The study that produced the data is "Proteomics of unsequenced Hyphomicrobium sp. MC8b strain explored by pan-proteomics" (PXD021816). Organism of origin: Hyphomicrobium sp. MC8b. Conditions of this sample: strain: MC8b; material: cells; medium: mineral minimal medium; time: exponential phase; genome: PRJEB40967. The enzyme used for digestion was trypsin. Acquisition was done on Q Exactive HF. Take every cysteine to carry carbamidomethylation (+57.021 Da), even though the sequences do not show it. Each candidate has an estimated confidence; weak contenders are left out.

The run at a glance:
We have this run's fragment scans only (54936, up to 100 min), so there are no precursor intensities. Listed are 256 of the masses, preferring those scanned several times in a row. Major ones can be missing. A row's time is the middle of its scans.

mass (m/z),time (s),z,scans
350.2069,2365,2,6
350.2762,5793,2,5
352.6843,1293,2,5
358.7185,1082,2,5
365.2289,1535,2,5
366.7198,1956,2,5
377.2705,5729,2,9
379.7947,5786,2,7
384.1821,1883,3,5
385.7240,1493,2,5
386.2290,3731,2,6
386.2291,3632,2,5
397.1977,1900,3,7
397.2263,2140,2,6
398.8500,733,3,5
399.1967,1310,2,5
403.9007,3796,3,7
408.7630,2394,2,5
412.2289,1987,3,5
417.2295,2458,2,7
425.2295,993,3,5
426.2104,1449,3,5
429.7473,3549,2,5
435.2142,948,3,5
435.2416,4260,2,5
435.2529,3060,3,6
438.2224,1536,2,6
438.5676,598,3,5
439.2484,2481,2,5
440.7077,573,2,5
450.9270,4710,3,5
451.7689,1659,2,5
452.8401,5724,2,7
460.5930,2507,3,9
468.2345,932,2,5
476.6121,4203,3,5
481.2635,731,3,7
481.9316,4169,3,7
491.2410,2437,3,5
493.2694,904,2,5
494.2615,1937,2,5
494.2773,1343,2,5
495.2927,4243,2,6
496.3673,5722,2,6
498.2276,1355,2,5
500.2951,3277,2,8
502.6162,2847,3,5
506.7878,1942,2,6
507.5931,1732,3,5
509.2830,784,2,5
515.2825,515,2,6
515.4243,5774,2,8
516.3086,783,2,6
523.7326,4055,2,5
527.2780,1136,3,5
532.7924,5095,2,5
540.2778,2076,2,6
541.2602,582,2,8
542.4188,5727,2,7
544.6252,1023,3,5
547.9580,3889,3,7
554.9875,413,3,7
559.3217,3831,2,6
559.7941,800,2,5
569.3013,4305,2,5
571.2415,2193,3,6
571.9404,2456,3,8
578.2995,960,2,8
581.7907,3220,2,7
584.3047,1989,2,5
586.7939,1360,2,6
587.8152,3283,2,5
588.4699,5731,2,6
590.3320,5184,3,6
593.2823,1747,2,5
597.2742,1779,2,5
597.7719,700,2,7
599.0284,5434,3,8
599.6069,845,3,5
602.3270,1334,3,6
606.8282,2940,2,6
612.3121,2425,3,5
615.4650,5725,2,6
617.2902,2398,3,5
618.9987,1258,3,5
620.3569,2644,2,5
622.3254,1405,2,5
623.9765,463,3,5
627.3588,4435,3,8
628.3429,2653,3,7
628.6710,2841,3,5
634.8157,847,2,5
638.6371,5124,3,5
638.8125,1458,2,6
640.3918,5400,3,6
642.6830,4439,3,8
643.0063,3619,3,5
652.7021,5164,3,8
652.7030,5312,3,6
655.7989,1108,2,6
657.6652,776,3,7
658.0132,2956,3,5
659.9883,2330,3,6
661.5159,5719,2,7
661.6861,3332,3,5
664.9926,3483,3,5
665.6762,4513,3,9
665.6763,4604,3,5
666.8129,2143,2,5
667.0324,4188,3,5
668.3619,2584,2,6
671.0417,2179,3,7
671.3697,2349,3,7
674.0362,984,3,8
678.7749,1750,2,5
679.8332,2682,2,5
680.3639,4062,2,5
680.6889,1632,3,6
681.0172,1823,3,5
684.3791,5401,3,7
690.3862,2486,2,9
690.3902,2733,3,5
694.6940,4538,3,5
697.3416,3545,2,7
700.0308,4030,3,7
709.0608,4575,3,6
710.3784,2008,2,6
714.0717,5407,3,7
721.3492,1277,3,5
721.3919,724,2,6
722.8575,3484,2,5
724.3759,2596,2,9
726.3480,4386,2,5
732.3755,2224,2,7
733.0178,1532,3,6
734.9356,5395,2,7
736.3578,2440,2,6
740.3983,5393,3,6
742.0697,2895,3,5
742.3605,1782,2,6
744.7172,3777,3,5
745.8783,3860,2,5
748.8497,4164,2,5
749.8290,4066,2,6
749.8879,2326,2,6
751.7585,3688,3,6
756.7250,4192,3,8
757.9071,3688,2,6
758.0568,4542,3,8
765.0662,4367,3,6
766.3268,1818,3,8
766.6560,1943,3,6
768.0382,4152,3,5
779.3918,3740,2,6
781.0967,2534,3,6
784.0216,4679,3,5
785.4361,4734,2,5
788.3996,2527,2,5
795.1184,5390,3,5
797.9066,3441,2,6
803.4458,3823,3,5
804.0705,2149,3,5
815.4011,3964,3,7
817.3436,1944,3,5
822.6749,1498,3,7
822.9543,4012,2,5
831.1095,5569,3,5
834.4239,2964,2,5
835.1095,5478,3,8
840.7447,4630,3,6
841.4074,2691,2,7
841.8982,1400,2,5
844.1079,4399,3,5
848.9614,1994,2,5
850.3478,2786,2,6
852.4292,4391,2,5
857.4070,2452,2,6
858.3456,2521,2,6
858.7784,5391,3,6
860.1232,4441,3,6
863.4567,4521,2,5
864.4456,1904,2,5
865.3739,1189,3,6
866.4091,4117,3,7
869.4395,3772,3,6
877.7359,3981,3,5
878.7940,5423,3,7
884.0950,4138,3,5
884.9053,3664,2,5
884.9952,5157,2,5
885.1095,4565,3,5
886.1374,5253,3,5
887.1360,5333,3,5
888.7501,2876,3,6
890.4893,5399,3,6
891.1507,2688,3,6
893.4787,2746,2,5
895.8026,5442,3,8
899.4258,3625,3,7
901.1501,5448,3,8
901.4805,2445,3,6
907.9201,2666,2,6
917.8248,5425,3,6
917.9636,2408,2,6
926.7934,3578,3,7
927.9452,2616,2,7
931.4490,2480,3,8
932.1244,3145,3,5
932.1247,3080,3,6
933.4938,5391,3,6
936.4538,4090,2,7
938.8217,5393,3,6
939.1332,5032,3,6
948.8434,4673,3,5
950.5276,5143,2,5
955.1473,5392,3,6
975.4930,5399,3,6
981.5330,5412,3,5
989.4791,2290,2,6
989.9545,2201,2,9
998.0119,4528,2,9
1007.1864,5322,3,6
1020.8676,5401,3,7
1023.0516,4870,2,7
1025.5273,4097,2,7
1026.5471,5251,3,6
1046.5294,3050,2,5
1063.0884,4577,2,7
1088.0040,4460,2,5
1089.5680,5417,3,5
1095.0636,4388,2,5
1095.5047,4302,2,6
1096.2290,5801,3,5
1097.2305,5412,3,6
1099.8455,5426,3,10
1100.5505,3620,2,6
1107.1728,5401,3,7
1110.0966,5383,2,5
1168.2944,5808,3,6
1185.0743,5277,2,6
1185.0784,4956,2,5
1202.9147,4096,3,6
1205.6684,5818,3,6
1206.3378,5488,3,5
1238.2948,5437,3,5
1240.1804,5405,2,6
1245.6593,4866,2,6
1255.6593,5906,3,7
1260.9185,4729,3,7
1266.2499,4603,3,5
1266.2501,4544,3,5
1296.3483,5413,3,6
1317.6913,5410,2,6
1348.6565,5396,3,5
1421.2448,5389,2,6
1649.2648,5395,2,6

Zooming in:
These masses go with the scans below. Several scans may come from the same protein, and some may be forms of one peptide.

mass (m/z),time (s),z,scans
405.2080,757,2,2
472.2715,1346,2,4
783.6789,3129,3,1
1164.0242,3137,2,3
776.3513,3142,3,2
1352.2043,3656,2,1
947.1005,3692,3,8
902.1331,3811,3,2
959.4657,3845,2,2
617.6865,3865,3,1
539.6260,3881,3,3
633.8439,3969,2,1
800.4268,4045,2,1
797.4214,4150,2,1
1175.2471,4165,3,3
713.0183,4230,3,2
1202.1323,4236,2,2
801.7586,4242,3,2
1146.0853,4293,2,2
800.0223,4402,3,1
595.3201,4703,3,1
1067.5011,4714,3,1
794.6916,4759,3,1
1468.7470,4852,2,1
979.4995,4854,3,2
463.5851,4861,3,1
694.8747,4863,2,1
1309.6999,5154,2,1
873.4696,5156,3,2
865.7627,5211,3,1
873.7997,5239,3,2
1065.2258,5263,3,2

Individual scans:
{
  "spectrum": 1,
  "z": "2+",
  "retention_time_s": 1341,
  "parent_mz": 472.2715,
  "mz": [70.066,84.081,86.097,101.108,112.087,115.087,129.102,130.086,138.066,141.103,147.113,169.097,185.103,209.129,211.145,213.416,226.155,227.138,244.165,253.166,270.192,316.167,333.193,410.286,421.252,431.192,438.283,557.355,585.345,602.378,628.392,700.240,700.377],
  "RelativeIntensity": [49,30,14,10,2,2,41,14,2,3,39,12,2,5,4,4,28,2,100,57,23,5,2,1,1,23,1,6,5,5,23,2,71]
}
Proposed peptides:
  LRPAFDPK, 0.99
From: Beta-ketothiolase (HYPDE_37618, N0BGD4, Hyphomicrobium denitrificans)
Annotation: imm P = 70.07, imm K-17 = 84.08, imm L/I = 86.10, imm K = 101.11, imm R-17 = 112.09, y1-18 = 129.10, y1-17 = 130.09, internal-PA-28 = 141.10, y1 = 147.11, internal-PA = 169.10, y2-18 = 226.16, y2-17 = 227.14, y2 = 244.17, b2-17 = 253.17, b2 = 270.19, internal-PAF = 316.17, a4 = 410.29, b4-17 = 421.25, internal-PAFD = 431.19, b4 = 438.28, a5 = 557.36, b5 = 585.35, b6 = 700.38

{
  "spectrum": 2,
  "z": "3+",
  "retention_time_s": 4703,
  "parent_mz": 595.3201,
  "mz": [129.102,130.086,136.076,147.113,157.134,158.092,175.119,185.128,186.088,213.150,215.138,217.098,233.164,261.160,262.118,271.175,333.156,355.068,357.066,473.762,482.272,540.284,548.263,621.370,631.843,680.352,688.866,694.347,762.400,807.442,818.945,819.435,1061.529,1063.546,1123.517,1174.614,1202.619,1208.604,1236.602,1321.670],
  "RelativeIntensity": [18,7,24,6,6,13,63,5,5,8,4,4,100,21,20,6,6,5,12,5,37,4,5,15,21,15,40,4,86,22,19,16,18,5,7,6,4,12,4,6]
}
Proposed peptides:
  FLFNAIDRGEGYLLR, 0.99
From: Rhomboid family protein (HYPDE_30773, N0B2S5, Hyphomicrobium denitrificans)
Annotation: imm Y = 136.08, internal-AI-28 = 157.13, y1-17 = 158.09, y1 = 175.12, internal-AI = 185.13, internal-NA = 186.09, a2 = 233.16, b2 = 261.16, internal-FN = 262.12, y2-17 = 271.18, internal-FNA = 333.16, y8-17^2 = 473.76, y8^2 = 482.27, y5 = 621.37, y11^2 = 631.84, y12-17^2 = 680.35, y12^2 = 688.87, y13^2 = 762.40, y7 = 807.44, y14^2 = 818.95, y9-17 = 1061.53, y10-17 = 1174.61

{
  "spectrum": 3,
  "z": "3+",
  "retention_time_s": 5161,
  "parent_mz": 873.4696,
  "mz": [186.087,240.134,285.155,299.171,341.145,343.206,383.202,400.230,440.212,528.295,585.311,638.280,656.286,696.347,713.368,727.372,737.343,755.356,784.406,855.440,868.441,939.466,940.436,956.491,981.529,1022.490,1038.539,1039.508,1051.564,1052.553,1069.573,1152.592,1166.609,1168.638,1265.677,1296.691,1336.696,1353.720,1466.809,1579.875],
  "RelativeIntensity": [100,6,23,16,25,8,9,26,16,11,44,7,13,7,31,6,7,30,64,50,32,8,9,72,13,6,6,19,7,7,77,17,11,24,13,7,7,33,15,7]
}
Proposed peptides:
  ANVPAGDVSEVILGQVLTAAQGQGPAR, 0.99
From: a variant or close relative of Beta-ketothiolase (HYPDE_37618, N0BGD4, Hyphomicrobium denitrificans)
Annotation: b2 = 186.09, b3 = 285.16, internal-LGQ = 299.17, internal-PAGD = 341.15, y3 = 343.21, y4-17 = 383.20, y4 = 400.23, internal-PAGDV = 440.21, y5 = 528.30, y6 = 585.31, y7-17 = 696.35, y7 = 713.37, y8 = 784.41, y9 = 855.44, y10-17 = 939.47, b10 = 940.44, y10 = 956.49, b11-17 = 1022.49, b11 = 1039.51, y11-18 = 1051.56, y11-17 = 1052.55, y11 = 1069.57, b12 = 1152.59, y12 = 1168.64, b13 = 1265.68, y13 = 1296.69, y14-17 = 1336.70, y14 = 1353.72, y15 = 1466.81, y16 = 1579.88

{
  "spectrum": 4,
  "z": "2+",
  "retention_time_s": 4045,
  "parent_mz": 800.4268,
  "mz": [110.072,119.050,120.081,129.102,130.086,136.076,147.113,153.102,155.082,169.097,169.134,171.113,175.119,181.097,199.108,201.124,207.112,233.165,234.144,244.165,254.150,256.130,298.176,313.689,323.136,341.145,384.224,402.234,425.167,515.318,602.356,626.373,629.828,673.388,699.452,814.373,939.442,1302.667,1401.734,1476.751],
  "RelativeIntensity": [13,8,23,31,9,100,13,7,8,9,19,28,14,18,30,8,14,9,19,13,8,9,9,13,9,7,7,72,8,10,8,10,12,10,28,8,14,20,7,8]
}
Proposed peptides:
  TPVGSFN[-17.0265]GALASLPASK, 0.65
  another sequence or form, 0.35
From: Beta-ketothiolase (HYPDE_37618, N0BGD4, Hyphomicrobium denitrificans), if the peptide is right
Annotation: imm F = 120.08, y1-18 = 129.10, y1-17 = 130.09, y1 = 147.11, internal-PA = 169.10, a2 = 171.11, b2-18 = 181.10, b2 = 199.11, internal-SL = 201.12, y2 = 234.14, internal-PVG = 254.15, internal-PAS = 256.13, b3 = 298.18, y4-18 = 384.22, y4 = 402.23, y5 = 515.32, y6 = 602.36, y7 = 673.39, b9 = 814.37, y14 = 1302.67, y15 = 1401.73

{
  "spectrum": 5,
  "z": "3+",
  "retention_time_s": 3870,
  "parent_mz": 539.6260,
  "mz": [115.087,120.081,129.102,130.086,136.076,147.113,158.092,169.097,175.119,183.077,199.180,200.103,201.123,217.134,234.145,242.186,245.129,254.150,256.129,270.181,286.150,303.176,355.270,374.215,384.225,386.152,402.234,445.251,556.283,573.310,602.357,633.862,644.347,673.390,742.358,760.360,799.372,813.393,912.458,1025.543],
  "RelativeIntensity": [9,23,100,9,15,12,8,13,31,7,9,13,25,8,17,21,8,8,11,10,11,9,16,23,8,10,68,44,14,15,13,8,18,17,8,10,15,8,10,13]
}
Proposed peptides:
  TPVGSFNGALASLPASK, 0.90
From: Beta-ketothiolase (HYPDE_37618, N0BGD4, Hyphomicrobium denitrificans)
Annotation: imm F = 120.08, y1-18 = 129.10, y1-17 = 130.09, y1 = 147.11, y2 = 234.15, internal-PVG = 254.15, internal-PAS = 256.13, a3 = 270.18, y4-18 = 384.23, y4 = 402.23, y6 = 602.36, y7 = 673.39, b8-18 = 742.36, b8 = 760.36, b9-18 = 813.39

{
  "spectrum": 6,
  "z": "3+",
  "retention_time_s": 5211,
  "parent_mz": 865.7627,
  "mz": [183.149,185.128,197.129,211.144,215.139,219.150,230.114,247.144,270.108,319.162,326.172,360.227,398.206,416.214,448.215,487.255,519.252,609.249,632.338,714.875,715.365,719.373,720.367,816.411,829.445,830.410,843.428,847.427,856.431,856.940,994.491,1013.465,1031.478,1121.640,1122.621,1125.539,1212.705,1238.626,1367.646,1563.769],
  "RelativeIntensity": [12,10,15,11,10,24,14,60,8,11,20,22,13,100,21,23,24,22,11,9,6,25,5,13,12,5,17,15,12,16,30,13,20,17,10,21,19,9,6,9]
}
Proposed peptides:
  TQLACLESGAPVEIMFQSLAGTDR selected as M+1, 0.90
From: Ethanolamine ammonia-lyase light chain /Ethanolamine ammonia-lyase heavy chain (SAMN04488557_0217, A0A1I7MU00, Hyphomicrobium facile)
Annotation: b2 = 230.11, b3-17 = 326.17, y4 = 448.22, y5 = 519.25, y6 = 632.34, y7 = 719.37, y8-17 = 830.41, y8 = 847.43, y9 = 994.49, b10-18 = 1013.47, b10 = 1031.48, y10 = 1125.54, y11 = 1238.63, y12 = 1367.65, y14 = 1563.77

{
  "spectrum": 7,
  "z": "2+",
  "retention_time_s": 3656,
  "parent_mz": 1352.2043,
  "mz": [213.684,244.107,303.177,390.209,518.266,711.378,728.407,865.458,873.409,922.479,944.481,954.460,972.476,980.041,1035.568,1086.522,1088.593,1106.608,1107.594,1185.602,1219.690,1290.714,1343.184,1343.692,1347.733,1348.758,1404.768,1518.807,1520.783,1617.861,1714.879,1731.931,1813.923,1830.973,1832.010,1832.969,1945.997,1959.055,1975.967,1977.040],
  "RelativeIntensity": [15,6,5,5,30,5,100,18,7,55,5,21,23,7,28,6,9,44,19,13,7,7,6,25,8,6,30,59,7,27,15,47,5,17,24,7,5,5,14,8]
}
Proposed peptides:
  GLGWDTDKVNVNGGAIAIGHPIGASGAR, 0.99
From: Beta-ketothiolase (HYPDE_37618, N0BGD4, Hyphomicrobium denitrificans)
Annotation: internal-GW = 244.11, y3 = 303.18, y4 = 390.21, y6 = 518.27, y8-17 = 711.38, y8 = 728.41, y9 = 865.46, b8 = 873.41, y10 = 922.48, a9 = 944.48, b9-18 = 954.46, b9 = 972.48, y21^2 = 980.04, y11 = 1035.57, b10 = 1086.52, y12-18 = 1088.59, y12 = 1106.61, b11 = 1185.60, y13 = 1219.69, y14 = 1290.71, prec-18^2 = 1343.18, prec-17^2 = 1343.69, y15 = 1347.73, y16 = 1404.77, y17 = 1518.81, y18 = 1617.86, y19-17 = 1714.88, y19 = 1731.93, y20 = 1830.97, y21 = 1959.06, b20 = 1975.97

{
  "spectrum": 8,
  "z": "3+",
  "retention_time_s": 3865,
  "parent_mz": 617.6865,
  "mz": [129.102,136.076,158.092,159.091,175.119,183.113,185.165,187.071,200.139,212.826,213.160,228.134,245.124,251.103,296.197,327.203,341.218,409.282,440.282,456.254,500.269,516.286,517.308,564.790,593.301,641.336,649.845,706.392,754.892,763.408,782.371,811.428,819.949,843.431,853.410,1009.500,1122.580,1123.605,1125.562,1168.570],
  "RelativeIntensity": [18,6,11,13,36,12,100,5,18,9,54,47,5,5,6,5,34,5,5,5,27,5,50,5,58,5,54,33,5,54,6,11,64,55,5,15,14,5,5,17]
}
Proposed peptides:
  LVINLIGERPGGDALASR, 0.99
From: Ethanolamine ammonia-lyase light chain /Ethanolamine ammonia-lyase heavy chain (SAMN04488557_0217, A0A1I7MU00, Hyphomicrobium facile)
Annotation: y1-17 = 158.09, y1 = 175.12, a2 = 185.17, internal-GE = 187.07, internal-IN-28 = 200.14, b2 = 213.16, internal-IN = 228.13, y2-17 = 245.12, internal-VIN = 327.20, internal-INL = 341.22, b4 = 440.28, internal-IGER = 456.25, y10^2 = 500.27, y5 = 517.31, y11^2 = 564.79, y12^2 = 593.30, y13-17^2 = 641.34, y13^2 = 649.85, y14^2 = 706.39, y15-17^2 = 754.89, y15^2 = 763.41, y16-17^2 = 811.43, y16^2 = 819.95, y9 = 843.43, y12-17 = 1168.57

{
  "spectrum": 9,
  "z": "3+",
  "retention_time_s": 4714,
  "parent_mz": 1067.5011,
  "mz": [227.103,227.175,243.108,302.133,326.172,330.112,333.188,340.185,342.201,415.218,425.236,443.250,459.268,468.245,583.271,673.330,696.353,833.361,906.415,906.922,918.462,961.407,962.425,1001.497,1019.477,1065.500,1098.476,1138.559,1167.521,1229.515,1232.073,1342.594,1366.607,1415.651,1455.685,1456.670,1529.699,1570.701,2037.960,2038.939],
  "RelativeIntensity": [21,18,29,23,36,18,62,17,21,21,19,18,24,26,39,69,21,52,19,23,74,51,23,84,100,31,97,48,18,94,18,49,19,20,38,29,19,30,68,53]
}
Proposed peptides:
  LVDTM[+15.9949]VKDGLWDAFNNYHM[+15.9949]GTTAENVAR, 0.60
  another sequence or form, 0.40
From: Beta-ketothiolase (HYPDE_37618, N0BGD4, Hyphomicrobium denitrificans), if the peptide is right
Annotation: y4 = 459.27, y16^2 = 906.42, y16^2 M+1 = 906.92, b8 = 918.46, y10-64 = 1001.50, y10 = 1065.50, y11-64 = 1138.56, y14-64 = 1529.70

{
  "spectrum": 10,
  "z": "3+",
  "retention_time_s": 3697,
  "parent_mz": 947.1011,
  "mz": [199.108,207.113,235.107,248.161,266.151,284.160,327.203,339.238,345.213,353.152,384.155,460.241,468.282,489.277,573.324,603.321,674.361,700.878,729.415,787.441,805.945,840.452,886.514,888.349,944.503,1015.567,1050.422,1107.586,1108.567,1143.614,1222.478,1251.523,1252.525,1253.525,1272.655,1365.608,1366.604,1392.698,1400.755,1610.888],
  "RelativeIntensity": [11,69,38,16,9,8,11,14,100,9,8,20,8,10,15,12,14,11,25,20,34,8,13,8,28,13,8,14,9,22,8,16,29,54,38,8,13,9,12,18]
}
Proposed peptides: no confident match

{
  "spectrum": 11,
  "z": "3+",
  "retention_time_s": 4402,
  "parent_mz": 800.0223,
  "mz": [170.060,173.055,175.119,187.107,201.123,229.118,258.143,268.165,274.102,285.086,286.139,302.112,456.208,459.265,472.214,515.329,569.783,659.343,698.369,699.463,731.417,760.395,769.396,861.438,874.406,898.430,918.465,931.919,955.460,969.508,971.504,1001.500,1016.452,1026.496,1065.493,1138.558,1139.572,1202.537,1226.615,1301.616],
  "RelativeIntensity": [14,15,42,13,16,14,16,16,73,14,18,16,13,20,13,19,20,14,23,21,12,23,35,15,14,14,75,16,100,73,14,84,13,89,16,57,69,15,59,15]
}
Proposed peptides:
  DGLWDAFNNYHM[+15.9949]GTTAENVAR, 0.99
From: Beta-ketothiolase (HYPDE_37618, N0BGD4, Hyphomicrobium denitrificans)
Annotation: b2 = 173.06, y1 = 175.12, a3 = 258.14, b3 = 286.14, y4 = 459.27, b4 = 472.21, y6 = 659.34, y7 = 760.40, y8 = 861.44, y9 = 918.47, y10-64 = 1001.50, y10 = 1065.49, y11-64 = 1138.56, y12-64 = 1301.62

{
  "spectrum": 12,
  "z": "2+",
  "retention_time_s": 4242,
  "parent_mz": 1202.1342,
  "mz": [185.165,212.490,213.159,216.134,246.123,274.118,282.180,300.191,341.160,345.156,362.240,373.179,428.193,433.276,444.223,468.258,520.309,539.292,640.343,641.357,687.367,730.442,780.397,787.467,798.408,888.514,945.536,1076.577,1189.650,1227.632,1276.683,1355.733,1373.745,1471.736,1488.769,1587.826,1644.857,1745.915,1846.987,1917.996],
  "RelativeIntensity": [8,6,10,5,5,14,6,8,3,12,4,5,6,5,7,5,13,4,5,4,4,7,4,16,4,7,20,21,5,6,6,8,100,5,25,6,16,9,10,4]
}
Proposed peptides:
  IVSWATTGVDPSIMGTGPISASKK, 0.99
From: Beta-ketothiolase (HYPDE_37618, N0BGD4, Hyphomicrobium denitrificans)
Annotation: a2 = 185.17, b2 = 213.16, internal-SK = 216.13, internal-SW-28 = 246.12, internal-SW = 274.12, b3-18 = 282.18, b3 = 300.19, internal-SWA = 345.16, y3 = 362.24, y4 = 433.28, internal-VSWA = 444.22, b4-18 = 468.26, y5 = 520.31, b5-18 = 539.29, b6-18 = 640.34, y14^2 = 687.37, y7 = 730.44, y8 = 787.47, b8-18 = 798.41, y9 = 888.51, y10 = 945.54, y11 = 1076.58, y12 = 1189.65, y13 = 1276.68, y14-18 = 1355.73, y14 = 1373.75, y15-17 = 1471.74, y15 = 1488.77, y16 = 1587.83, y17 = 1644.86, y18 = 1745.92, y20 = 1918.00

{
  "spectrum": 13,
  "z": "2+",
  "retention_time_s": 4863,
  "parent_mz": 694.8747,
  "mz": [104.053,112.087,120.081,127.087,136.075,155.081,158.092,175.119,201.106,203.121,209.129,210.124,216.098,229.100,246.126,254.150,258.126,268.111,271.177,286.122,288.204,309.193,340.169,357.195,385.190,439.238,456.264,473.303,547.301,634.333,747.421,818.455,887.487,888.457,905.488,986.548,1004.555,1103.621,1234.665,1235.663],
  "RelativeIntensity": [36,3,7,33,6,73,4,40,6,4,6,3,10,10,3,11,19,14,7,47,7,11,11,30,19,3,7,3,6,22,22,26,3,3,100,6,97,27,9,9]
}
Proposed peptides:
  GPMVVSALSQMLR, 0.99
Annotation: imm M = 104.05, imm R-17 = 112.09, a2 = 127.09, b2 = 155.08, y1-17 = 158.09, y1 = 175.12, internal-PM-28 = 201.11, internal-SQ = 216.10, internal-PM = 229.10, a3 = 258.13, b3-18 = 268.11, y2-17 = 271.18, b3 = 286.12, y2 = 288.20, a4 = 357.20, b4 = 385.19, y4 = 547.30, y5 = 634.33, y6 = 747.42, y7 = 818.46, y8-17 = 888.46, y8 = 905.49, y9-18 = 986.55, y9 = 1004.56, y10 = 1103.62, y11 = 1234.67, y11 M+1 = 1235.66

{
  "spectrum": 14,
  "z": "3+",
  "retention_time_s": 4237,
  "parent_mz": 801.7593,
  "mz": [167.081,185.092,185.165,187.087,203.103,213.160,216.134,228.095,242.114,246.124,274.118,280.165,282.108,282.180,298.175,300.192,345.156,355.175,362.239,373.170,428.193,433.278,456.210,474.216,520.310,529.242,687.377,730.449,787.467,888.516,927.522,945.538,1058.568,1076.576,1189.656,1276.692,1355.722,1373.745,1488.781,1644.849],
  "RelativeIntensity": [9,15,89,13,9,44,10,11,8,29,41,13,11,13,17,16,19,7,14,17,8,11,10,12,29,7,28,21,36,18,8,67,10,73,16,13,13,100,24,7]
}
Same neutral mass as scan 12, at another charge and at about the same time. Recurring here: scan 12's y10, y11, y12, y13, y14, y14^2, y15 and y17.
Proposed peptides:
  IVSWATTGVDPSIMGTGPISASKK, 0.99
From: Beta-ketothiolase (HYPDE_37618, N0BGD4, Hyphomicrobium denitrificans)
Annotation: internal-PS-18 = 167.08, internal-PS = 185.09, a2 = 185.17, internal-TT = 203.10, b2 = 213.16, internal-SK = 216.13, internal-SW-28 = 246.12, internal-SW = 274.12, internal-PSI-18 = 280.17, b3-18 = 282.18, internal-PSI = 298.18, b3 = 300.19, internal-SWA = 345.16, y3 = 362.24, internal-TGVD = 373.17, y4 = 433.28, y5 = 520.31, y14^2 = 687.38, y7 = 730.45, y8 = 787.47, y9 = 888.52, y10-18 = 927.52, y10 = 945.54, y11-18 = 1058.57, y11 = 1076.58, y12 = 1189.66, y13 = 1276.69, y14 = 1373.75, y15 = 1488.78, y17 = 1644.85

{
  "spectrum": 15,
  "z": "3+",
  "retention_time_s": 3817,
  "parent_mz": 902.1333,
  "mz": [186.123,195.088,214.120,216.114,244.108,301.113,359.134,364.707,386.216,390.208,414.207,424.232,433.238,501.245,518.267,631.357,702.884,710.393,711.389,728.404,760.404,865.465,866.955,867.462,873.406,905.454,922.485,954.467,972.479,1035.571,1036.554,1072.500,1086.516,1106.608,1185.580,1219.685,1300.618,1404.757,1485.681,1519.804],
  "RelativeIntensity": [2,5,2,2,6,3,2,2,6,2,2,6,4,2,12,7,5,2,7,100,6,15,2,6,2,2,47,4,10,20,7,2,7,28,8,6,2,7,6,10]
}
Against scan 7, the neutral mass is about 0.98 Da heavier. Recurring here: that scan's y6, y8, y9, y10, y11, y12, y13 and y16. Shifted by that mass: scan 7's y17 to 1519.80.
Proposed peptides:
  GLGWDTDKVNVN[+0.9840]GGAIAIGHPIGASGAR, 0.99
From: Beta-ketothiolase (HYPDE_37618, N0BGD4, Hyphomicrobium denitrificans)
Annotation: internal-VN-28 = 186.12, internal-GH = 195.09, internal-VN = 214.12, internal-GW-28 = 216.11, internal-GW = 244.11, internal-N[+0.9840]GGA = 301.11, internal-GWD = 359.13, y8^2 = 364.71, a4 = 386.22, y4 = 390.21, b4 = 414.21, y9-18^2 = 424.23, y9^2 = 433.24, y6-17 = 501.25, y6 = 518.27, y7 = 631.36, y16^2 = 702.88, y8-18 = 710.39, y8-17 = 711.39, y8 = 728.40, y17^2 = 760.40, y9 = 865.47, y19^2 = 866.96, b8 = 873.41, y10-17 = 905.45, y10 = 922.49, b9-18 = 954.47, b9 = 972.48, y11 = 1035.57, b10 = 1086.52, y12 = 1106.61, b11 = 1185.58, y13 = 1219.69, b12 = 1300.62, y16 = 1404.76, b15 = 1485.68, y17 = 1519.80

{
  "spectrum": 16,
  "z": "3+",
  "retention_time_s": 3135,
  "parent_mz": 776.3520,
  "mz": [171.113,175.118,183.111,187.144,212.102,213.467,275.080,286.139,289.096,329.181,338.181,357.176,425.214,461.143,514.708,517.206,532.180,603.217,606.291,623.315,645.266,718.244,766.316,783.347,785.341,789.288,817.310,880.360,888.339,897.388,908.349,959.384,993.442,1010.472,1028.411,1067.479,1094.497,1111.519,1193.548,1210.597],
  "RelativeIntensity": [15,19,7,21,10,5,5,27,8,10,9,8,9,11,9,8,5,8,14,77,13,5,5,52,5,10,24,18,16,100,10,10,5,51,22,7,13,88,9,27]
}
Proposed peptides:
  VADACGAGDAAASVTINCPTSYR, 0.99
Annotation: b2 = 171.11, y1 = 175.12, internal-NC = 275.08, b3 = 286.14, internal-ACG = 289.10, a4 = 329.18, y2 = 338.18, b4 = 357.18, y3 = 425.21, b5 = 517.21, y5-17 = 606.29, y5 = 623.32, b7 = 645.27, y6-17 = 766.32, y6 = 783.35, b9 = 817.31, y7-17 = 880.36, y7 = 897.39, b11 = 959.38, y8-17 = 993.44, y8 = 1010.47, y9-17 = 1094.50, y9 = 1111.52, y10 = 1210.60

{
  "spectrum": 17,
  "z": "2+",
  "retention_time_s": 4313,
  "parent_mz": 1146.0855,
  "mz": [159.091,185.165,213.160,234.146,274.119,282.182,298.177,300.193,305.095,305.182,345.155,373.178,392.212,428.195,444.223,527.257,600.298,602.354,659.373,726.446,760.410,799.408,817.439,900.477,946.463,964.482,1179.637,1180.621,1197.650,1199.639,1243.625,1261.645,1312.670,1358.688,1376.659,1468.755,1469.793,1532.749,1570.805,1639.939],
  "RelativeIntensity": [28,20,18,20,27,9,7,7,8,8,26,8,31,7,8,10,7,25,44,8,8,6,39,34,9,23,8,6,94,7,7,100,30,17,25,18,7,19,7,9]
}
Compared with scan 12, this peptide measures about 112.10 Da lighter. Recurring here: scan 12's b2 and b3. Shifted by that mass: that scan's y11 to 964.48 (y10 here), y14 to 1261.65 (y13 here), y15 to 1376.66 (y14 here), y17 to 1532.75 (y16 here).
Proposed peptides:
  IVSWATTGVDPSIM[+15.9949]GTGPISASK, 0.99
From: Beta-ketothiolase (HYPDE_37618, N0BGD4, Hyphomicrobium denitrificans)
Annotation: imm W = 159.09, a2 = 185.17, b2 = 213.16, y2 = 234.15, internal-SW = 274.12, b3-18 = 282.18, internal-PSI = 298.18, b3 = 300.19, y3 = 305.18, internal-SWA = 345.16, y4 = 392.21, internal-VSWA = 444.22, y6 = 602.35, y7 = 659.37, y8 = 760.41, y9 = 817.44, y10-64 = 900.48, y10-18 = 946.46, y10 = 964.48, y13-64 = 1197.65, y13-18 = 1243.63, y13 = 1261.65, y14-64 = 1312.67, y14-18 = 1358.69, y14 = 1376.66, y16-64 = 1468.76, y16 = 1532.75

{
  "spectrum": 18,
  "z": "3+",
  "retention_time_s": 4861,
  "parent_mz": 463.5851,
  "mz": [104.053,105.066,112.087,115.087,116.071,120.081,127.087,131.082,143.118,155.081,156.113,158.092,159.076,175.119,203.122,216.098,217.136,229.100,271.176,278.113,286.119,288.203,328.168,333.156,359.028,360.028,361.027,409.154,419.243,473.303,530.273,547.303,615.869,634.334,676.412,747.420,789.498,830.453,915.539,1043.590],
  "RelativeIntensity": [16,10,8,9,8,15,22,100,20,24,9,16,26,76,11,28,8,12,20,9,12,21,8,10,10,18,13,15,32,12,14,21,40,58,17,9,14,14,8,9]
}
The same neutral mass as scan 13, in a different charge state and at about the same time. The peaks in common include scan 13's b2, b3, y1, y2, y4, y5 and y6.
Proposed peptides:
  GPMVVSALSQMLR, 0.99
Annotation: imm M = 104.05, imm R-17 = 112.09, a2 = 127.09, internal-SA-28 = 131.08, b2 = 155.08, y1-17 = 158.09, internal-SA = 159.08, y1 = 175.12, internal-SQ = 216.10, internal-PM = 229.10, y2-17 = 271.18, b3 = 286.12, y2 = 288.20, internal-PMV = 328.17, y3 = 419.24, y4-17 = 530.27, y4 = 547.30, y5 = 634.33, y6 = 747.42

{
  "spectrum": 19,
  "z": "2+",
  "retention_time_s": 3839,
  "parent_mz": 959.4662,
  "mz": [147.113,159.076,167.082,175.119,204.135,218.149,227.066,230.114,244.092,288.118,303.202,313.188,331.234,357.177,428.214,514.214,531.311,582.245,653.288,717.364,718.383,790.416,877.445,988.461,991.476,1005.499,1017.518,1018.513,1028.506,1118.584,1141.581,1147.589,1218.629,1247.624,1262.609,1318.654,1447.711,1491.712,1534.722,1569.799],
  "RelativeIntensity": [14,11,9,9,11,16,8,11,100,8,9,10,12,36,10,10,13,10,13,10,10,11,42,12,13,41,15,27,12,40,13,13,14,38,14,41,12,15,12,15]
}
Proposed peptides: no peptide assigned

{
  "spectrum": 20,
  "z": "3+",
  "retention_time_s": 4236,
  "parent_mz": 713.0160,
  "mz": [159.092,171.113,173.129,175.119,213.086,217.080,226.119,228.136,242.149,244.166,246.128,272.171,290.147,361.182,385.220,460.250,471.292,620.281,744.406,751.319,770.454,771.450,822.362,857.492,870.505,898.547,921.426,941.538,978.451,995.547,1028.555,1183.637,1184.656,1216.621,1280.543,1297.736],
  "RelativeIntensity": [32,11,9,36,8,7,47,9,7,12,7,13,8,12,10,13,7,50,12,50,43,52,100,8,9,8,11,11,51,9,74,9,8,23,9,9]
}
Proposed peptides:
  KGLATLCIGGGMGVAMCVARD, 0.99
From: Beta-ketothiolase (HYPDE_37618, N0BGD4, Hyphomicrobium denitrificans)
Annotation: internal-GL = 171.11, internal-IGG = 228.14, internal-GLA = 242.15, y2 = 290.15, y3 = 361.18, y4 = 460.25, b5 = 471.29, y5 = 620.28, b7 = 744.41, y6 = 751.32, y7 = 822.36, b8 = 857.49, y8 = 921.43, y9 = 978.45, b11 = 1028.56, b13 = 1216.62, y13 = 1280.54

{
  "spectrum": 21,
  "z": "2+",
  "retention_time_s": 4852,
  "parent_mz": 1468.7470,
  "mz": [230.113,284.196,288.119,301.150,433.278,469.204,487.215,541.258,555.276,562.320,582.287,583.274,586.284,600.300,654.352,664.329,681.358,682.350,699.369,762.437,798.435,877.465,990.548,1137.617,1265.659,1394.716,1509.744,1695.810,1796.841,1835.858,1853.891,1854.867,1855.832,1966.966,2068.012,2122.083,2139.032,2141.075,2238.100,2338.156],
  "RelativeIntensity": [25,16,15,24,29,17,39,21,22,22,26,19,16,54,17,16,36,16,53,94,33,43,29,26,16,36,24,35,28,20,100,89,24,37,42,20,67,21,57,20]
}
Proposed peptides:
  GETQALVVATLGTGEDEQFIDSLEGTKK, 0.99
Annotation: internal-TQ = 230.11, internal-ALV = 284.20, b3 = 288.12, internal-TQA = 301.15, y4 = 433.28, b5-18 = 469.20, b5 = 487.22, y5 = 562.32, b6-18 = 582.29, b6-17 = 583.27, b6 = 600.30, b7-18 = 681.36, b7 = 699.37, y7 = 762.44, b8 = 798.44, y8 = 877.47, y9 = 990.55, y10 = 1137.62, y12 = 1394.72, y13 = 1509.74, y15 = 1695.81, y17-18 = 1835.86, y17 = 1853.89, y18 = 1966.97, y19 = 2068.01, y20 = 2139.03, y21 = 2238.10

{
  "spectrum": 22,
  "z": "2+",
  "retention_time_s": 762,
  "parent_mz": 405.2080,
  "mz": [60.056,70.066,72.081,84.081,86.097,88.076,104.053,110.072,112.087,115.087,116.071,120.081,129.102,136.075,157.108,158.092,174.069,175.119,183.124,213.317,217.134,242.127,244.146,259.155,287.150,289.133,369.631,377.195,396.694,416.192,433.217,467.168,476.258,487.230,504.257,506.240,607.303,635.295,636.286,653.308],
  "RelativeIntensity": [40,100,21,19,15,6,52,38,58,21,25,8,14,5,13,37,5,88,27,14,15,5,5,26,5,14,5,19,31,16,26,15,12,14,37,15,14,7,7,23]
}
Proposed peptides: no peptide assigned

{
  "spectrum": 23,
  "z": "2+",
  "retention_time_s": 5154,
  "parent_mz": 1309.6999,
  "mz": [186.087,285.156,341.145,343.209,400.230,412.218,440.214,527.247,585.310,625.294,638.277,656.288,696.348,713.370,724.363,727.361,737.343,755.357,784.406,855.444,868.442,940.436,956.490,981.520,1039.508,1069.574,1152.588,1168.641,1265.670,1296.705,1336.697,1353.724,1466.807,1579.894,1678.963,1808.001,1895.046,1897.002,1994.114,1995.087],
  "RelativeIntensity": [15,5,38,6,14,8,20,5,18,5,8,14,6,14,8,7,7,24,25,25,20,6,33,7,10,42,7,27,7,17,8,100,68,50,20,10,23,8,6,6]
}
The same neutral mass as scan 3, at another charge and at about the same time. The peaks in common include that scan's y9, y10, y11, y12, y13, y14, y15 and y16.
Proposed peptides:
  ANVPAGDVSEVILGQVLTAAQGQGPAR, 0.99
From: a variant or close relative of Beta-ketothiolase (HYPDE_37618, N0BGD4, Hyphomicrobium denitrificans)
Annotation: b2 = 186.09, b3 = 285.16, internal-PAGD = 341.15, y3 = 343.21, y4 = 400.23, internal-PAGDV = 440.21, internal-PAGDVS = 527.25, y6 = 585.31, b7 = 625.29, y7-17 = 696.35, y7 = 713.37, b8 = 724.36, y8 = 784.41, y9 = 855.44, b10 = 940.44, y10 = 956.49, b11 = 1039.51, y11 = 1069.57, b12 = 1152.59, y12 = 1168.64, b13 = 1265.67, y13 = 1296.71, y14-17 = 1336.70, y14 = 1353.72, y15 = 1466.81, y16 = 1579.89, y17 = 1678.96, y18 = 1808.00, y19 = 1895.05, y20 = 1994.11

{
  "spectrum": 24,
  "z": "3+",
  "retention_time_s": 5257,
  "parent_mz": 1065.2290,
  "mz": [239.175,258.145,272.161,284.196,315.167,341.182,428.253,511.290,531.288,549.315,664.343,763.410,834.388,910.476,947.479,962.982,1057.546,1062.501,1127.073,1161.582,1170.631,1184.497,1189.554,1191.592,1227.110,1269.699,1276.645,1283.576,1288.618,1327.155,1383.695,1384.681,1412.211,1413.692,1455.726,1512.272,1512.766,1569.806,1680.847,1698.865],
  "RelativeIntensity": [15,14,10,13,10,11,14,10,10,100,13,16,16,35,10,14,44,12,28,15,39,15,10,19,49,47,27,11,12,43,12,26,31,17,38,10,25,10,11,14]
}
Proposed peptides: not identified
Some peaks fit a peptide that may have been co-isolated: VALSGLTVAEHFRDQGQDVLFFVDNIFR/3 at m/z 1065.22, with b3 = 284.20, b5 = 428.25, y4 = 549.32, y5 = 664.34, y6 = 763.41, y7 = 910.48, y8 = 1057.55, y9 = 1170.63, y10 = 1269.70, y13 = 1569.81

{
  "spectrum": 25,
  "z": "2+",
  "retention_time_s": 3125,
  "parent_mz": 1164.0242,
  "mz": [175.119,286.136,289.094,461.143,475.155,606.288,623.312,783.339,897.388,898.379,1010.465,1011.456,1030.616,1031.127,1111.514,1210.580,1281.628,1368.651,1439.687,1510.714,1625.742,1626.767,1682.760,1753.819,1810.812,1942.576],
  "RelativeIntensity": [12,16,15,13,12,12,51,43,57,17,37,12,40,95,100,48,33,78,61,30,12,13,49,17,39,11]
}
Same neutral mass as scan 16, at another charge and at about the same time. The peaks in common include scan 16's b3, y1, y5, y6, y7, y8, y9 and y10.
Proposed peptides:
  VADACGAGDAAASVTINCPTSYR, 0.98
Annotation: y1 = 175.12, b3 = 286.14, internal-ACG = 289.09, y5-17 = 606.29, y5 = 623.31, y6 = 783.34, y7 = 897.39, y8 = 1010.47, y9 = 1111.51, y10 = 1210.58, y12 = 1368.65, y13 = 1439.69, y14 = 1510.71, y15 = 1625.74, y16 = 1682.76, y17 = 1753.82, y18 = 1810.81

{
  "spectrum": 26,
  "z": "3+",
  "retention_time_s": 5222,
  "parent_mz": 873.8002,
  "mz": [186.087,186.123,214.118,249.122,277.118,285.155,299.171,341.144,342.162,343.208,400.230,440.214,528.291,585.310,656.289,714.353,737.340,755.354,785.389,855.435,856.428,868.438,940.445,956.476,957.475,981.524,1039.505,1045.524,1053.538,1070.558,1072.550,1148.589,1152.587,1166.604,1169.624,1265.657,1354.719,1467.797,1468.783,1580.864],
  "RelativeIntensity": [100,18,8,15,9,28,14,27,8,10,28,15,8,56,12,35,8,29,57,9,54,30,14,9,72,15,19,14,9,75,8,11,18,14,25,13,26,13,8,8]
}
Relative to scan 3, the neutral mass is about 0.99 Da heavier. Shared peaks include scan 3's b3, b10, b11, b12, y3, y4, y5 and y6. Shifted by that mass: scan 3's y7 to 714.35, y8 to 785.39, y9 to 856.43, y10 to 957.48, y11 to 1070.56.
Proposed peptides:
  ANVPAGDVSEVILGQVLTAAQ[+0.9840]GQGPAR, 0.99
From: a variant or close relative of Beta-ketothiolase (HYPDE_37618, N0BGD4, Hyphomicrobium denitrificans)
Annotation: b2 = 186.09, internal-NV-28 = 186.12, internal-NV = 214.12, b3 = 285.16, internal-LGQ = 299.17, internal-PAGD = 341.14, y3 = 343.21, y4 = 400.23, internal-PAGDV = 440.21, y5 = 528.29, y6 = 585.31, y7 = 714.35, y8 = 785.39, y9 = 856.43, b10 = 940.45, y10 = 957.48, b11 = 1039.51, y11-17 = 1053.54, y11 = 1070.56, b12 = 1152.59, y12 = 1169.62, y14 = 1354.72, y15 = 1467.80, y16 = 1580.86

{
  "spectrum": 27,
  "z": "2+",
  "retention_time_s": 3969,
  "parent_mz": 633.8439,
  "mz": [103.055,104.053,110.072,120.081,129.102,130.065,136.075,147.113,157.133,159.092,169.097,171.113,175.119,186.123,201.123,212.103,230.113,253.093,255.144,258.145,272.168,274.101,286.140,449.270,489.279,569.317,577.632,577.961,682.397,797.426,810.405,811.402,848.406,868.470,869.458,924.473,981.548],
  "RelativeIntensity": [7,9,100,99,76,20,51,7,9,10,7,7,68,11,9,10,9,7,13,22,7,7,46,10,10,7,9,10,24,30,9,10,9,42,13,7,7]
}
Proposed peptides:
  DGIIADLGSHLR, 0.99
Annotation: imm H = 110.07, internal-GI = 171.11, y1 = 175.12, a3 = 258.15, b3 = 286.14, y5 = 569.32, y6 = 682.40, y7 = 797.43, y8 = 868.47, y9 = 981.55

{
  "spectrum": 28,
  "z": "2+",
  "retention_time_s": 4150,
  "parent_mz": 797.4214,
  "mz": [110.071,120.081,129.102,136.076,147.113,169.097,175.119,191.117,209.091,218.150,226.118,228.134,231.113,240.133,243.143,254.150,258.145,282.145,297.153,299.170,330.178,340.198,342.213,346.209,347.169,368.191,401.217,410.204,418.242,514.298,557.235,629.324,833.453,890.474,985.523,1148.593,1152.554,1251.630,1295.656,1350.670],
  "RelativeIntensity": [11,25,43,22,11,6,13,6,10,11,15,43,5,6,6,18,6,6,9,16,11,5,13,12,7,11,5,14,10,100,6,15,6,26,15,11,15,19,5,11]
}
Proposed peptides:
  AGVAFYGSLVDPAAQK, 0.99
From: Carboxymethylenebutenolidase (SAMN04488557_2512, A0A1I7NKM3, Hyphomicrobium facile)
Annotation: imm F = 120.08, y1-18 = 129.10, imm Y = 136.08, y1 = 147.11, internal-PA = 169.10, b3 = 228.13, internal-PAA = 240.13, y2-17 = 258.15, b4 = 299.17, y3 = 346.21, internal-PAAQ = 368.19, y5 = 514.30, y6 = 629.32, y10 = 985.52, y11 = 1148.59, y12 = 1295.66

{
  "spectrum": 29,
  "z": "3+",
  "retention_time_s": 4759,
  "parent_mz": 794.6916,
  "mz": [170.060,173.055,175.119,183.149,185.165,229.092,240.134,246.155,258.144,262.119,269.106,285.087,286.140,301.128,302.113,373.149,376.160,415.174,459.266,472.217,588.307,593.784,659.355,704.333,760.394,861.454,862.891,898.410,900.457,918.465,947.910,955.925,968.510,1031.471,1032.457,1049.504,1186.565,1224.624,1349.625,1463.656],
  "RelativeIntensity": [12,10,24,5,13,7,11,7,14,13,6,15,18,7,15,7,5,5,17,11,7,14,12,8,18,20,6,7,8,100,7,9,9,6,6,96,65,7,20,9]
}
Compared with scan 11, the neutral mass is about 15.99 Da lighter. The peaks in common include that scan's b2, b3, b4, y1, y4, y6, y7 and y9. Moved by the same mass: that scan's y10 to 1049.50.
Proposed peptides:
  DGLWDAFNNYHMGTTAENVAR, 0.99
From: Beta-ketothiolase (HYPDE_37618, N0BGD4, Hyphomicrobium denitrificans)
Annotation: b2 = 173.06, y1 = 175.12, internal-NN = 229.09, y2 = 246.16, a3 = 258.14, internal-FN = 262.12, internal-HM = 269.11, b3 = 286.14, internal-YH = 301.13, internal-WD = 302.11, internal-WDA = 373.15, internal-FNN = 376.16, internal-NYH = 415.17, y4 = 459.27, b4 = 472.22, y5 = 588.31, y11^2 = 593.78, y6 = 659.36, y7 = 760.39, y15^2 = 862.89, y16^2 = 898.41, y9-18 = 900.46, y9 = 918.47, y17^2 = 955.93, y10 = 1049.50, y11 = 1186.57, y12 = 1349.63, y13 = 1463.66

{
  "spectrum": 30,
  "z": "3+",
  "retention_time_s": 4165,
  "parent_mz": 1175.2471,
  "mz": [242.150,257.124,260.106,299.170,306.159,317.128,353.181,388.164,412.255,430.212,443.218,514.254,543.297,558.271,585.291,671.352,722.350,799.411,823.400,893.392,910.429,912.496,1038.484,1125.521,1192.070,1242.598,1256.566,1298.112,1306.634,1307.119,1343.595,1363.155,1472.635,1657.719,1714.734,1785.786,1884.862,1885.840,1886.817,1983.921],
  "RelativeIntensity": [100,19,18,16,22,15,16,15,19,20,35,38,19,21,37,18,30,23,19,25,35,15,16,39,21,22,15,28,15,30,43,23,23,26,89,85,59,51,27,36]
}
Proposed peptides:
  AVALGMQQIQTGAASIVVAGGQESMSQSTHAAHMR, 0.99
From: a variant or close relative of Beta-ketothiolase (HYPDE_37618, N0BGD4, Hyphomicrobium denitrificans)
Annotation: b3 = 242.15, internal-QQ = 257.12, internal-MQ = 260.11, y2 = 306.16, internal-GMQ = 317.13, internal-MQQ = 388.16, b5 = 412.26, internal-LGMQ = 430.21, y3 = 443.22, y4 = 514.25, b6 = 543.30, y5 = 585.29, b7 = 671.35, y6 = 722.35, b8 = 799.41, y7 = 823.40, y17^2 = 893.39, y8 = 910.43, b9 = 912.50, y9 = 1038.48, y10 = 1125.52, y24^2 = 1192.07, y25^2 = 1242.60, y11 = 1256.57, y26-17^2 = 1298.11, y26^2 = 1306.63, y12 = 1343.60, y27^2 = 1363.16, y13 = 1472.64, y15 = 1657.72, y16 = 1714.73, y17 = 1785.79, y18 = 1884.86, y19 = 1983.92

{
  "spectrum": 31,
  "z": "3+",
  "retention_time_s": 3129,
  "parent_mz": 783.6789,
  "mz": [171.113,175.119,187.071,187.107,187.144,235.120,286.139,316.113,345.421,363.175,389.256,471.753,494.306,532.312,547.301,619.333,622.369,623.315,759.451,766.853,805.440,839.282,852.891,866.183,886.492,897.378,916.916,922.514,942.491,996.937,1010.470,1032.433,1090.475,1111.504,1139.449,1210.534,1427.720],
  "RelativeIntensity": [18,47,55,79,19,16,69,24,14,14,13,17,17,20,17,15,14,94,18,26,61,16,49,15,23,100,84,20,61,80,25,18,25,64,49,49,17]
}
Relative to scan 16, this peptide measures about 21.98 Da heavier. The peaks in common include scan 16's b2, b3, y1, y5, y7, y8 and y9. Moved by the same mass: that scan's b9 to 839.28.
Proposed peptides:
  VADACGAGDAAASVTINCPTSYR + a sodium ion in place of a proton (+21.982 Da) (site open), 0.90
Annotation: b2 = 171.11, y1 = 175.12, internal-AD = 187.07, internal-SV = 187.11, b3 = 286.14, y5 = 623.32, b9 = 839.28, y16^2 = 852.89, y7 = 897.38, y18^2 = 916.92, y19^2 = 996.94, y8 = 1010.47, y20^2 = 1032.43, y9 = 1111.50, b13 = 1139.45

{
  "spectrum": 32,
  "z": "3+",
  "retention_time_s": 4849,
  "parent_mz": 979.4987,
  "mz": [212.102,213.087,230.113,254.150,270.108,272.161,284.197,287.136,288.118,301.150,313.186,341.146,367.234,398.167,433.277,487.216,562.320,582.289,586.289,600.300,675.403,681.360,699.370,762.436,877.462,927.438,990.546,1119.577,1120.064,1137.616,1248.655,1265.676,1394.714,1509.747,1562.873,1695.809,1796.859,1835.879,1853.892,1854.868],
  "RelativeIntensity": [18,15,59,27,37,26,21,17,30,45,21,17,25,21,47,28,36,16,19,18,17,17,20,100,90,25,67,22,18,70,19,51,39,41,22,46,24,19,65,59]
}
Same neutral mass as scan 21, at another charge and at about the same time. Shared peaks include scan 21's y7, y8, y9, y10, y12, y13, y15 and y17.
Proposed peptides:
  GETQALVVATLGTGEDEQFIDSLEGTKK, 0.99
Annotation: internal-TQ-18 = 212.10, internal-TQ = 230.11, internal-VAT-18 = 254.15, b3-18 = 270.11, internal-VAT = 272.16, internal-ALV = 284.20, b3 = 288.12, internal-TQA = 301.15, internal-QAL = 313.19, b4-18 = 398.17, y4 = 433.28, b5 = 487.22, y5 = 562.32, b6-18 = 582.29, b6 = 600.30, y6 = 675.40, b7-18 = 681.36, b7 = 699.37, y7 = 762.44, y8 = 877.46, y17^2 = 927.44, y9 = 990.55, y10 = 1137.62, y11-17 = 1248.66, y11 = 1265.68, y12 = 1394.71, y13 = 1509.75, y15 = 1695.81, y16 = 1796.86, y17-18 = 1835.88, y17 = 1853.89

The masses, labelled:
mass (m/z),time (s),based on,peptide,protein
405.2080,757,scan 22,not assigned,-
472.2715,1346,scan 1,LRPAFDPK,Beta-ketothiolase (N0BGD4)
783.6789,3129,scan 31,VADACGAGDAAASVTINCPTSYR with a sodium ion in place of a proton (+21.982 Da); the site is not settled,-
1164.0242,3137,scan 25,VADACGAGDAAASVTINCPTSYR,-
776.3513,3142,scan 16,VADACGAGDAAASVTINCPTSYR,-
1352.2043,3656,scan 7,GLGWDTDKVNVNGGAIAIGHPIGASGAR,Beta-ketothiolase (N0BGD4)
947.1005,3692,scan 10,not assigned,-
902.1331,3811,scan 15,GLGWDTDKVNVN[+0.9840]GGAIAIGHPIGASGAR,Beta-ketothiolase (N0BGD4)
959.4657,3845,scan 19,not assigned,-
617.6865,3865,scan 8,LVINLIGERPGGDALASR,Ethanolamine ammonia-lyase light chain /Ethanolamine ammonia-lyase heavy chain (A0A1I7MU00)
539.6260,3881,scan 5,TPVGSFNGALASLPASK,Beta-ketothiolase (N0BGD4)
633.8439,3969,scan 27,DGIIADLGSHLR,-
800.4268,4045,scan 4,TPVGSFN[-17.0265]GALASLPASK (uncertain),"Beta-ketothiolase (N0BGD4), if the peptide is right"
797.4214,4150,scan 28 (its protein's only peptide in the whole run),AGVAFYGSLVDPAAQK,Carboxymethylenebutenolidase (A0A1I7NKM3) (rests on one peptide)
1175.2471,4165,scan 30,AVALGMQQIQTGAASIVVAGGQESMSQSTHAAHMR,a variant or close relative of Beta-ketothiolase (N0BGD4)
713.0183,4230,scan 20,KGLATLCIGGGMGVAMCVARD,Beta-ketothiolase (N0BGD4)
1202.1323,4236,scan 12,IVSWATTGVDPSIMGTGPISASKK,Beta-ketothiolase (N0BGD4)
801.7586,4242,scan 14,IVSWATTGVDPSIMGTGPISASKK,Beta-ketothiolase (N0BGD4)
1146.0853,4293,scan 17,IVSWATTGVDPSIM[+15.9949]GTGPISASK,Beta-ketothiolase (N0BGD4)
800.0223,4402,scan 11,DGLWDAFNNYHM[+15.9949]GTTAENVAR,Beta-ketothiolase (N0BGD4)
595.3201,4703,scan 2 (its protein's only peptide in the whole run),FLFNAIDRGEGYLLR,Rhomboid family protein (N0B2S5) (rests on one peptide)
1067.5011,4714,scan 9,LVDTM[+15.9949]VKDGLWDAFNNYHM[+15.9949]GTTAENVAR (uncertain),"Beta-ketothiolase (N0BGD4), if the peptide is right"
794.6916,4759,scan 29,DGLWDAFNNYHMGTTAENVAR,Beta-ketothiolase (N0BGD4)
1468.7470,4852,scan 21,GETQALVVATLGTGEDEQFIDSLEGTKK,-
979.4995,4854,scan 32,GETQALVVATLGTGEDEQFIDSLEGTKK,-
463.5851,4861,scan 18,GPMVVSALSQMLR,-
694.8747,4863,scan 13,GPMVVSALSQMLR,-
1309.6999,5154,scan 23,ANVPAGDVSEVILGQVLTAAQGQGPAR,a variant or close relative of Beta-ketothiolase (N0BGD4)
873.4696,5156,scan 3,ANVPAGDVSEVILGQVLTAAQGQGPAR,a variant or close relative of Beta-ketothiolase (N0BGD4)
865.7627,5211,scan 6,TQLACLESGAPVEIMFQSLAGTDR selected as M+1,Ethanolamine ammonia-lyase light chain /Ethanolamine ammonia-lyase heavy chain (A0A1I7MU00)
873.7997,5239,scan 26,ANVPAGDVSEVILGQVLTAAQ[+0.9840]GQGPAR,a variant or close relative of Beta-ketothiolase (N0BGD4)
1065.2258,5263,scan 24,not assigned,-

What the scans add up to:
- Scans 1, 3, 5, 7, 11, 12, 14, 15, 17, 20, 23, 26, 29 and 30: 9 peptides of Beta-ketothiolase (HYPDE_37618, N0BGD4, Hyphomicrobium denitrificans) or of its close relatives. Scans 4 and 9 may belong here too.
- Scans 6 and 8: 2 peptides of Ethanolamine ammonia-lyase light chain /Ethanolamine ammonia-lyase heavy chain (SAMN04488557_0217, A0A1I7MU00, Hyphomicrobium facile). These scans cover residues 247-270 and 634-651 of its 736 residues.